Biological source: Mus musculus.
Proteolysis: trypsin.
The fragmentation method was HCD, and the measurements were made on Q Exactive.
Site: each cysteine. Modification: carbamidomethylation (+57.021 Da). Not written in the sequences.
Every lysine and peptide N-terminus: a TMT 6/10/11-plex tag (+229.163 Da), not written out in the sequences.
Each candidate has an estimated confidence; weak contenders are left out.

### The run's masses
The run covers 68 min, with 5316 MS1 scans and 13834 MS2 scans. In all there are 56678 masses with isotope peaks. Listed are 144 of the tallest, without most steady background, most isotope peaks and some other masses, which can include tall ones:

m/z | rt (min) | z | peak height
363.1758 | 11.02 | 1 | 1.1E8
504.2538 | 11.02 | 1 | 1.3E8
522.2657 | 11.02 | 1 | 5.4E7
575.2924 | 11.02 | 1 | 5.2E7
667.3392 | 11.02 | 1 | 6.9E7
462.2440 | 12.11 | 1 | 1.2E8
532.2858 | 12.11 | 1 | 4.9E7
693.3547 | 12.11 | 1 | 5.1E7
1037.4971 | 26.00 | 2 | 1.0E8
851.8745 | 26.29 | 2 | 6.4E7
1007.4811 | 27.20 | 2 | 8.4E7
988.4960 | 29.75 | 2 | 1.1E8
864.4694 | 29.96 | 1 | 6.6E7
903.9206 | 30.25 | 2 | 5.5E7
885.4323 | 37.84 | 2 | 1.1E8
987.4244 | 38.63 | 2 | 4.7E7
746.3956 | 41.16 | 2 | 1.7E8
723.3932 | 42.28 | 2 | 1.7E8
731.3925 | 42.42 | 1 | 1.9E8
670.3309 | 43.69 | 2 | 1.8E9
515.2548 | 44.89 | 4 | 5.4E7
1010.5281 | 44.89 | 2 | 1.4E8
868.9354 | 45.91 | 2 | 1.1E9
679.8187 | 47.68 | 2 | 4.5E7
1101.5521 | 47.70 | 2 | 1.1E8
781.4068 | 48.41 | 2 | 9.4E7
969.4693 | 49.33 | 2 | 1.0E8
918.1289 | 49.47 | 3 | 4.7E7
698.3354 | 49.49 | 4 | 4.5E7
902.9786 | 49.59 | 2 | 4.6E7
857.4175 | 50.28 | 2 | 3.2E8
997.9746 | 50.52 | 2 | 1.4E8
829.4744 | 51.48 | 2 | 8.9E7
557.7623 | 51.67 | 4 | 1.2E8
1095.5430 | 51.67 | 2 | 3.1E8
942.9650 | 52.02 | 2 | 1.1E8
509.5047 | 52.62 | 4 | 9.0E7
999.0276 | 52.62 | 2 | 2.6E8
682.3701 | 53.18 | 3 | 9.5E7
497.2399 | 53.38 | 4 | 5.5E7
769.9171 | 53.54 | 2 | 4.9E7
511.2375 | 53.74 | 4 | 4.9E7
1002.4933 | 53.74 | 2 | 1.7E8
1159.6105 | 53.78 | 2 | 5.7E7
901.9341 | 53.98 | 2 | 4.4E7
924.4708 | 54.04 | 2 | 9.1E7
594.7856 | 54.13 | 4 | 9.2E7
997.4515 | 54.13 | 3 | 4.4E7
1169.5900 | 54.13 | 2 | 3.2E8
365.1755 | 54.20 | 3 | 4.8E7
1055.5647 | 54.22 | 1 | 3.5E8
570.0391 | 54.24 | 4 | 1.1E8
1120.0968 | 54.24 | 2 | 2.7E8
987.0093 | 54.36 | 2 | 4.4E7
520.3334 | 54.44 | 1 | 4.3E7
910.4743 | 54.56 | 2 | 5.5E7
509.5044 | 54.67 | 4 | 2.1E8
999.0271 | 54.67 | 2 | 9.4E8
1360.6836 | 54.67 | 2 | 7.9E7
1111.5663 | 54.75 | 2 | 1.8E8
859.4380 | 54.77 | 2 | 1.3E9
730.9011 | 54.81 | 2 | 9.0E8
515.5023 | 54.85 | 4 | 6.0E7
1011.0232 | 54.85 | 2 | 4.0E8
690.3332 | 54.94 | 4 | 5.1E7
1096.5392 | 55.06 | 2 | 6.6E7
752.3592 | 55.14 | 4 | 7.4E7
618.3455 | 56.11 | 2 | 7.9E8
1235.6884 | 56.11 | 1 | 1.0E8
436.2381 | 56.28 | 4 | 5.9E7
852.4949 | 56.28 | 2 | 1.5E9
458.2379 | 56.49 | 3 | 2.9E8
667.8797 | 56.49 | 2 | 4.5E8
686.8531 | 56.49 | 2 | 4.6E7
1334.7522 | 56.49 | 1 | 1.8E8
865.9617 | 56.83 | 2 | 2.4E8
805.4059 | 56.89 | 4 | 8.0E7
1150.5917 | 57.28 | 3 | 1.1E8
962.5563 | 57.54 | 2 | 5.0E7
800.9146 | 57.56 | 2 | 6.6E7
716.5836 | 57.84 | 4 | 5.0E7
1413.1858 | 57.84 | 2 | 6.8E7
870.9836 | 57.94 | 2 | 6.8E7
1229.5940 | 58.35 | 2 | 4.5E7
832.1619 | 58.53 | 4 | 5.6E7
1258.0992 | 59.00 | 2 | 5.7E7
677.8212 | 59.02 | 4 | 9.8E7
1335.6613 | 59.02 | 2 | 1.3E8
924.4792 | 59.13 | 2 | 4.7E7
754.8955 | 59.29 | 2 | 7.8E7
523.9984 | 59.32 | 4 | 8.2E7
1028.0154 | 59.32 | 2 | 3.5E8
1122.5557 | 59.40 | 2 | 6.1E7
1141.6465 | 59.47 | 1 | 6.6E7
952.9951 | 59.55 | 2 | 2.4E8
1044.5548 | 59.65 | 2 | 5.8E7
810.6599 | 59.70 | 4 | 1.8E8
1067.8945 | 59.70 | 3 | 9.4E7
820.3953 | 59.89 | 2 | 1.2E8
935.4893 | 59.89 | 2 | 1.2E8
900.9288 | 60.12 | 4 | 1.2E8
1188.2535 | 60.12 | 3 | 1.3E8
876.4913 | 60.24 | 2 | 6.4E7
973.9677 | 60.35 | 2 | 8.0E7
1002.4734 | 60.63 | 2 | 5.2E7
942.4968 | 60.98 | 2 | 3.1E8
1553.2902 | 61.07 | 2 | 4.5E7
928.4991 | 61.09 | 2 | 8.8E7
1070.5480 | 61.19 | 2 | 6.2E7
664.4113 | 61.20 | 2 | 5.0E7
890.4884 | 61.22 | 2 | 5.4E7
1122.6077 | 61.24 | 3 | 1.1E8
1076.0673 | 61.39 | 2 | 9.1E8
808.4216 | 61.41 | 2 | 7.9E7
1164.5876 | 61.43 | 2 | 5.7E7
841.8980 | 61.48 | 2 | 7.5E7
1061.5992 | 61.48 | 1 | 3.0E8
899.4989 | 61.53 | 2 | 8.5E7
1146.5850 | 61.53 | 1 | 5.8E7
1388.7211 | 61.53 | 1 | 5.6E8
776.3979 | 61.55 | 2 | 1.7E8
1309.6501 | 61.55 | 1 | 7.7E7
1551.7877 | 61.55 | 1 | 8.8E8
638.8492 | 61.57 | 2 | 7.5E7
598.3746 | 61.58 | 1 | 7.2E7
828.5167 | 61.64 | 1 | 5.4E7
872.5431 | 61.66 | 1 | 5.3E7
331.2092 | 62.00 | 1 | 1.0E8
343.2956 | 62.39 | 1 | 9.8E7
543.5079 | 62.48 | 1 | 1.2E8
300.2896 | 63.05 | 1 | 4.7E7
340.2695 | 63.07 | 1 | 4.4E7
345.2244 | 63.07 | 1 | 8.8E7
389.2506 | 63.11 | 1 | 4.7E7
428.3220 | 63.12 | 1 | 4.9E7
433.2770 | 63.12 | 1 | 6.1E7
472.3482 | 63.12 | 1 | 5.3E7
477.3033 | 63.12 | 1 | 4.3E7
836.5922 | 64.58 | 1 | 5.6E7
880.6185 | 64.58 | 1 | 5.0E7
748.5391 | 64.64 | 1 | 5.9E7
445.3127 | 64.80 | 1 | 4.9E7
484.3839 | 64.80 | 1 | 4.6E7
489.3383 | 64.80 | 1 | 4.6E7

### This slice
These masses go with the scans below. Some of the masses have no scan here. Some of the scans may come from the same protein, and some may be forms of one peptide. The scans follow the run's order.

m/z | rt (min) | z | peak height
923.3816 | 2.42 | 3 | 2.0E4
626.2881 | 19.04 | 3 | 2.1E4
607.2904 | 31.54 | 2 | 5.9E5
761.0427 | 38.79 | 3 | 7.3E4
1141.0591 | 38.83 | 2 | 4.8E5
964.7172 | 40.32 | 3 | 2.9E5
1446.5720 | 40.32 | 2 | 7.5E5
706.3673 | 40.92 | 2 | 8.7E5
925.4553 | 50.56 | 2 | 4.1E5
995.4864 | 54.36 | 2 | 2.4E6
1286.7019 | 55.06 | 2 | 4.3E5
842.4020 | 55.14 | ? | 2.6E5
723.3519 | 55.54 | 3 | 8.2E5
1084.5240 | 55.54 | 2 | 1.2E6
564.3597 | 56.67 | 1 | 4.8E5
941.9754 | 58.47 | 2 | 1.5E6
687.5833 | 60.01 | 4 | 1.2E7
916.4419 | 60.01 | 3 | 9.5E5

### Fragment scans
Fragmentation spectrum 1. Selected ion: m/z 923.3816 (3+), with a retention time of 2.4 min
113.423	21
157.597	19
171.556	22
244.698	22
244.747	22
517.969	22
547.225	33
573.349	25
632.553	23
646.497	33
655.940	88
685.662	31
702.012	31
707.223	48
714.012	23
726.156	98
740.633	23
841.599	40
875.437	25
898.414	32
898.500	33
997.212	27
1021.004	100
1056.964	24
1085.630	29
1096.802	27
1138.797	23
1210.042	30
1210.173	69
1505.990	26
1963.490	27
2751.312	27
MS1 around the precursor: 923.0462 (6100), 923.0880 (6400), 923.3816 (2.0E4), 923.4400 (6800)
Ion assignments: none
Ranking: no peptide assigned

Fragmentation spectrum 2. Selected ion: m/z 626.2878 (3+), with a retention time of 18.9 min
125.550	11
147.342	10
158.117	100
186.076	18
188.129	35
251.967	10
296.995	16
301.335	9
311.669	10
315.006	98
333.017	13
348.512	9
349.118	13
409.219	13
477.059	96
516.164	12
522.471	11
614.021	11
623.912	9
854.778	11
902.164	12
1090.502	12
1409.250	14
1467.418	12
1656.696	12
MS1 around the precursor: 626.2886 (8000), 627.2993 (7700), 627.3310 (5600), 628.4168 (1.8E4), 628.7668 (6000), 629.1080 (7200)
Ion assignments: none
Ranking: no peptide assigned

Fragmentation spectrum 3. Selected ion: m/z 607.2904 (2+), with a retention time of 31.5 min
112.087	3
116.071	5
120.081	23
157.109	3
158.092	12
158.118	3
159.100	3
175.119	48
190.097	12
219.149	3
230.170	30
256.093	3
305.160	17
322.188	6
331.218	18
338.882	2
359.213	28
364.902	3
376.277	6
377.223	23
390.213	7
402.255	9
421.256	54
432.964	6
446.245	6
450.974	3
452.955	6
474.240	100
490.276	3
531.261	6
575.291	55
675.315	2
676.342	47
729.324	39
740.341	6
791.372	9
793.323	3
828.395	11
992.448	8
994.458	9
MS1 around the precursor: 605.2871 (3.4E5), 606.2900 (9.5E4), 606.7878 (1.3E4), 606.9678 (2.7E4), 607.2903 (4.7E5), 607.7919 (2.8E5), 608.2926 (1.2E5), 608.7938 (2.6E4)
Ion assignments: 112.09 is imm(R-NH3), 120.08 is imm(F), 157.11 is y1-H2O, 158.09 is y1-NH3, 175.12 is y1, 230.17 is intact tag, 305.16 is y2-NH3, 322.19 is y2, 331.22 is a1, 359.21 is b1, 421.26 is y3, 446.25 is a2, 474.24 is b2, 531.26 is b3, 575.29 is precursor-CH4SO 2+, 676.34 is y6-CH4SO, 729.32 is b5-CH4SO, 740.34 is y6, 791.37 is y7-CH4SO, 793.32 is b5, 828.40 is b6-CH4SO
Ranking:
1. EN[Deamidated]GM[Oxidation]DVFR, 0.99

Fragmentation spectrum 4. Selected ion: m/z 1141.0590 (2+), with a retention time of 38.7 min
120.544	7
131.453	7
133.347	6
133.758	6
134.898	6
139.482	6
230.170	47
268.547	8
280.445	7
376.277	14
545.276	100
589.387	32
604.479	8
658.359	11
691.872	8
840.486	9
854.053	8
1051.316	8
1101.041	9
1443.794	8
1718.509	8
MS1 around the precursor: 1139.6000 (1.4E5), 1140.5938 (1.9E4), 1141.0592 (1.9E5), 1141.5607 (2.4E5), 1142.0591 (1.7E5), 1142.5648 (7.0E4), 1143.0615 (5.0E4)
Ion assignments: 230.17 is intact tag, 376.28 is y1, 545.28 is b3, 589.39 is y3, 658.36 is b4
Ranking:
1. AEDLPQM[Oxidation]DDAVM[Oxidation]DNVK, 0.90

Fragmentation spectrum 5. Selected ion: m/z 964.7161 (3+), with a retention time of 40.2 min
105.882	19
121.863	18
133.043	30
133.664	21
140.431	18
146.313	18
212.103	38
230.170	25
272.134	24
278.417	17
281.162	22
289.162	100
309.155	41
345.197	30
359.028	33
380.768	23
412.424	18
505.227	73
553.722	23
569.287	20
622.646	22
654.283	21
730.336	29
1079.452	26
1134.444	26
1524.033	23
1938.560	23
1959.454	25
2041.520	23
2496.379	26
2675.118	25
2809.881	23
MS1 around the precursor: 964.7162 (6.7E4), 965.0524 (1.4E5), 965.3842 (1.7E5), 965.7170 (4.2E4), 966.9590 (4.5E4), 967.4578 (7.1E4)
Ion assignments: 133.04 is imm(C(cam)), 230.17 is intact tag, 272.13 is y2-NH3, 289.16 is y2, 309.16 is int. PPN, 345.20 is b1, 505.23 is b2, 730.34 is b4, 1079.45 is y9-CH4SO, 1134.44 is b7
Ranking:
1. DCPQECDCPPNFPTAM[Oxidation]YCDNR, 0.90

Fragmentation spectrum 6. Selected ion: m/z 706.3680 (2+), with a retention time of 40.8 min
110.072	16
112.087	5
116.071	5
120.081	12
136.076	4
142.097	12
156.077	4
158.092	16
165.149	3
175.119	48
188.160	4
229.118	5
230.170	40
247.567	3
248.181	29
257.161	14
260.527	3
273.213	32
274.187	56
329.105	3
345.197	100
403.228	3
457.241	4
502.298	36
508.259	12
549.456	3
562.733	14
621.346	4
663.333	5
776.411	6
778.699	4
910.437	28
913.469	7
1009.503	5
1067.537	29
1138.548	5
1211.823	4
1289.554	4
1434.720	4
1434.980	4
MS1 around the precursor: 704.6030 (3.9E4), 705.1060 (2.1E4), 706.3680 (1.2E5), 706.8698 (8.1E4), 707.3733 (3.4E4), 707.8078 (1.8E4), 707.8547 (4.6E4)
Ion assignments: 112.09 is imm(R-NH3), 136.08 is imm(Y), 158.09 is y1-NH3, 175.12 is y1, 229.12 is int. VE, 230.17 is intact tag, 257.16 is y2-NH3, 274.19 is y2, 345.20 is b1, 403.23 is y3, 502.30 is y4, 508.26 is b2, 621.35 is b3, 910.44 is b6, 1009.50 is b7, 1067.54 is y9, 1138.55 is b8
Ranking:
1. N[Deamidated]YLSSDVEVR, 0.99

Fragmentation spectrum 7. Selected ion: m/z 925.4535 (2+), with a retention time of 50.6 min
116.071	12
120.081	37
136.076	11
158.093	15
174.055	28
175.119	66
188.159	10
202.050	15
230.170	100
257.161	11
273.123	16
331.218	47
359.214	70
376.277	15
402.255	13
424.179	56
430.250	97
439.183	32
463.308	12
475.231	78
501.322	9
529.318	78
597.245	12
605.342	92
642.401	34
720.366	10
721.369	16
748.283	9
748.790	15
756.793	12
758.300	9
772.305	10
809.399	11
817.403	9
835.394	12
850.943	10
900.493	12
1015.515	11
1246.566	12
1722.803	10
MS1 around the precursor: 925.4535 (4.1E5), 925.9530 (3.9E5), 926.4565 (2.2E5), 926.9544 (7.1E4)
Ion assignments: 158.09 is y1-NH3, 175.12 is y1, 230.17 is intact tag, 257.16 is y2-NH3, 331.22 is a1, 359.21 is b1, 402.26 is a2, 430.25 is b2, 475.23 is y3-NH3, 501.32 is a3, 529.32 is b3, 605.34 is y4, 642.40 is b4, 720.37 is y5, 835.39 is y6, 900.49 is b6, 1015.52 is b7
Ranking:
1. EAVLEEDDDLW[Dioxidation]VR, 0.90

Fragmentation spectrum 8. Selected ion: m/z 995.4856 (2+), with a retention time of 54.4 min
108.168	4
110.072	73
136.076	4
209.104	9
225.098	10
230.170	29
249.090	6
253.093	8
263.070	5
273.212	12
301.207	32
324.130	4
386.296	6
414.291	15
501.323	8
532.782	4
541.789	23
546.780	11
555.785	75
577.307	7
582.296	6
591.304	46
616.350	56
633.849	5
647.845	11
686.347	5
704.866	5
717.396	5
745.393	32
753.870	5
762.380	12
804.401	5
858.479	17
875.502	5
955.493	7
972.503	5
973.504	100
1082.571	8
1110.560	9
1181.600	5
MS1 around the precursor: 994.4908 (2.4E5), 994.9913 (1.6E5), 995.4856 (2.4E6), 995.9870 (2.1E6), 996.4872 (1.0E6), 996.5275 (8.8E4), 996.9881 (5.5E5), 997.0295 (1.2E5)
Ion assignments: 110.07 is imm(H), 209.10 is int. HA, 225.10 is int. DH-CO, 230.17 is intact tag, 249.09 is int. M[Oxidation]T, 253.09 is int. DH, 263.07 is int. DM[Oxidation], 273.21 is a1, 301.21 is b1, 324.13 is int. DHA, 386.30 is a2, 414.29 is b2, 501.32 is b3, 546.78 is b8-H2O 2+, 555.79 is b8 2+, 582.30 is b9-H2O 2+, 591.30 is b9 2+, 616.35 is b4, 647.85 is b10 2+, 704.87 is b11 2+, 717.40 is a5, 745.39 is b5, 753.87 is b12-NH3 2+, 762.38 is b12 2+, 858.48 is b6, 955.49 is b7-H2O, 973.50 is b7, 1082.57 is a8, 1110.56 is b8, 1181.60 is b9
Ranking:
1. AISDELDHALNDM[Oxidation]TSI, 0.99

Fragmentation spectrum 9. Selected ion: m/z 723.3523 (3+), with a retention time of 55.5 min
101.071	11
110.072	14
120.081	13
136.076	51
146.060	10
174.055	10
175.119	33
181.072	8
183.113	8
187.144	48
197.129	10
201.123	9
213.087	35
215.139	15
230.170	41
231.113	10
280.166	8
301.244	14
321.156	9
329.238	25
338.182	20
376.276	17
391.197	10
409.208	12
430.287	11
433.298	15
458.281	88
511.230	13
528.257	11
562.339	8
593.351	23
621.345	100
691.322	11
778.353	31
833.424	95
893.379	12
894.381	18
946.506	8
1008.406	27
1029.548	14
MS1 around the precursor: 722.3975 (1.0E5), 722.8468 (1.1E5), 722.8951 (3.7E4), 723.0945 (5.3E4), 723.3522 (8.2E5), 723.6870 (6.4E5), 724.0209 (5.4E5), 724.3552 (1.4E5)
Ion assignments: 136.08 is imm(Y), 175.12 is y1, 187.14 is int. LT-CO, 197.13 is int. LT-H2O, 213.09 is int. PD, 215.14 is int. LT, 230.17 is intact tag, 301.24 is a1, 321.16 is y2-NH3, 329.24 is b1, 338.18 is y2, 430.29 is a2, 458.28 is b2, 511.23 is y3-NH3, 528.26 is y3, 593.35 is a3, 621.35 is b3, 691.32 is y4, 778.35 is y5, 833.42 is b5, 893.38 is y6, 946.51 is b6, 1008.41 is y7, 1029.55 is b7-H2O
Ranking:
1. VEYPDLTIDDSYW[Trp->Kynurenin]YR, 0.90

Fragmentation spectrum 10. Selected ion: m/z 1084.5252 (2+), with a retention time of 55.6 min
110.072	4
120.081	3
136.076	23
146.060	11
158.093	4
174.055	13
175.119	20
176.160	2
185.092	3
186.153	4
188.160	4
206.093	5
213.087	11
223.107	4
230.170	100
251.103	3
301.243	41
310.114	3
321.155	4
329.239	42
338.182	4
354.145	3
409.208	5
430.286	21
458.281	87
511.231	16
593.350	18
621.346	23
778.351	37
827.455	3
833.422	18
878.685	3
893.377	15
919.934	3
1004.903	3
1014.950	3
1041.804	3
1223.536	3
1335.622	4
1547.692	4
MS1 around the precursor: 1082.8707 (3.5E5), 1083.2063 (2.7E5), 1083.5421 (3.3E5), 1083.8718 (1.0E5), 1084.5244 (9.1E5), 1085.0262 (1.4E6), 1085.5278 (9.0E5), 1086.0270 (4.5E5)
Same neutral mass as scan 9, in a different charge state and at about the same time. Recurring here: scan 9's b1, b2, b3, b5, y1, y2, y5 and y6.
Ion assignments: 136.08 is imm(Y), 158.09 is y1-NH3, 175.12 is y1, 185.09 is int. PD-CO, 213.09 is int. PD, 223.11 is int. SY-CO, 230.17 is intact tag, 251.10 is int. SY, 301.24 is a1, 321.16 is y2-NH3, 329.24 is b1, 338.18 is y2, 354.15 is int. YW[Trp->Kynurenin], 430.29 is a2, 458.28 is b2, 511.23 is y3-NH3, 593.35 is a3, 621.35 is b3, 778.35 is y5, 833.42 is b5, 893.38 is y6, 1335.62 is y10, 1547.69 is y12
Ranking:
1. VEYPDLTIDDSYW[Trp->Kynurenin]YR, 0.90

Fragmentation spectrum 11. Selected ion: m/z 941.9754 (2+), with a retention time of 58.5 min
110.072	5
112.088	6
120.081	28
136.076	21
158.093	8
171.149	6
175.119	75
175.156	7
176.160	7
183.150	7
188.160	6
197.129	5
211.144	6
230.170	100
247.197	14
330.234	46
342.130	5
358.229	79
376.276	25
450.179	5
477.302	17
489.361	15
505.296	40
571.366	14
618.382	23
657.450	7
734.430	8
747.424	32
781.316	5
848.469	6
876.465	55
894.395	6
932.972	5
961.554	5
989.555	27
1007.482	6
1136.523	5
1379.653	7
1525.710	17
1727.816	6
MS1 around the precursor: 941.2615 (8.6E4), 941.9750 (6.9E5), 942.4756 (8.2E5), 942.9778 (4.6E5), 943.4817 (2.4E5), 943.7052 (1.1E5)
Ion assignments: 112.09 is imm(R-NH3), 120.08 is imm(F), 158.09 is y1-NH3, 175.12 is y1, 230.17 is intact tag, 330.23 is a1, 358.23 is b1, 450.18 is y3, 477.30 is a2, 505.30 is b2, 618.38 is b3, 747.42 is b4, 781.32 is y6, 848.47 is a5, 876.47 is b5, 894.40 is y7, 932.97 is precursor-H2O 2+, 961.55 is a6, 989.56 is b6, 1007.48 is y8, 1136.52 is y9, 1525.71 is y12
Ranking:
1. QFLEELLTTQ[Deamidated]CDR, 0.95

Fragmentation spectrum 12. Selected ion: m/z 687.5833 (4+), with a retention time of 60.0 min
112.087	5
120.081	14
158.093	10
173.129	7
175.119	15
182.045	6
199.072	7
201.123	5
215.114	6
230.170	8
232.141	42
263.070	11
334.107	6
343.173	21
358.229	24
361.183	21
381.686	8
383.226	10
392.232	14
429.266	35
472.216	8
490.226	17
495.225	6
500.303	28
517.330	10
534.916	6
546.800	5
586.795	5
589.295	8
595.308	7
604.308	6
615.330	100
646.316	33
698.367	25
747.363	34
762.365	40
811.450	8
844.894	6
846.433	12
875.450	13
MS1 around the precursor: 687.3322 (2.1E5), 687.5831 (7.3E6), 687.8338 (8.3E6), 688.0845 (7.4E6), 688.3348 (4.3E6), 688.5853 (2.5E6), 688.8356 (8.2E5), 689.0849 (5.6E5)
Ion assignments: 112.09 is imm(R-NH3), 120.08 is imm(F), 158.09 is y1-NH3, 173.13 is int. SI-CO, 175.12 is y1, 201.12 is int. SI, 215.11 is y2-NH3, 230.17 is intact tag, 232.14 is y2, 263.07 is int. DM[Oxidation], 334.11 is int. ADM[Oxidation], 343.17 is y3-H2O, 358.23 is b1, 361.18 is y3, 429.27 is b2, 472.22 is y4-H2O, 490.23 is y4, 500.30 is b3, 589.30 is y5, 615.33 is b4, 646.32 is y6, 698.37 is b5-CH4SO, 747.36 is y7, 762.37 is b5, 811.45 is b6-CH4SO, 846.43 is y8, 875.45 is b6
Ranking:
1. QAADM[Oxidation]ILLDDNFASIVTGVEEGR + a calcium ion in place of two protons (+37.947 Da) (site open), 0.90

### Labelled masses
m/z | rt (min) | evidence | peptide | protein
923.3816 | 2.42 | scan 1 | not assigned | -
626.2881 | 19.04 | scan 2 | not assigned | -
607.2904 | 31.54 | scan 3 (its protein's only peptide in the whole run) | EN[Deamidated]GM[Oxidation]DVFR | Pc (rests on one peptide)
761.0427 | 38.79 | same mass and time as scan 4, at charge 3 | AEDLPQM[Oxidation]DDAVM[Oxidation]DNVK | Dysf
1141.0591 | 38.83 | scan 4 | AEDLPQM[Oxidation]DDAVM[Oxidation]DNVK | Dysf
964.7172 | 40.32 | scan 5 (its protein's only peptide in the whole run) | DCPQECDCPPNFPTAM[Oxidation]YCDNR | Fmod (rests on one peptide)
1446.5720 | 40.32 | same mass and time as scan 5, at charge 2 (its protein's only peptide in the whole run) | DCPQECDCPPNFPTAM[Oxidation]YCDNR | Fmod (rests on one peptide)
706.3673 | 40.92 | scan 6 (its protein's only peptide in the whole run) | N[Deamidated]YLSSDVEVR | Gpd2 (rests on one peptide)
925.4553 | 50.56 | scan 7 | EAVLEEDDDLW[Dioxidation]VR | Stxbp3
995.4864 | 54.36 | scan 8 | AISDELDHALNDM[Oxidation]TSI | Tpm3
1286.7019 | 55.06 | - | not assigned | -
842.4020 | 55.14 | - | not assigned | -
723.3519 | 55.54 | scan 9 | VEYPDLTIDDSYW[Trp->Kynurenin]YR | Lama2
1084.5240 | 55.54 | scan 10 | VEYPDLTIDDSYW[Trp->Kynurenin]YR | Lama2
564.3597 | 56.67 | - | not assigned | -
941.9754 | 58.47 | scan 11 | QFLEELLTTQ[Deamidated]CDR | Myl11
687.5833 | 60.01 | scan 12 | QAADM[Oxidation]ILLDDNFASIVTGVEEGR, carrying a calcium ion in place of two protons (+37.947 Da) at an undetermined site | Atp1a2 (or a close relative)
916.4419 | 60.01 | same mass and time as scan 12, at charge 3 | QAADM[Oxidation]ILLDDNFASIVTGVEEGR and a calcium ion in place of two protons (+37.947 Da), position not fixed by the fragments | Atp1a2 (or a close relative)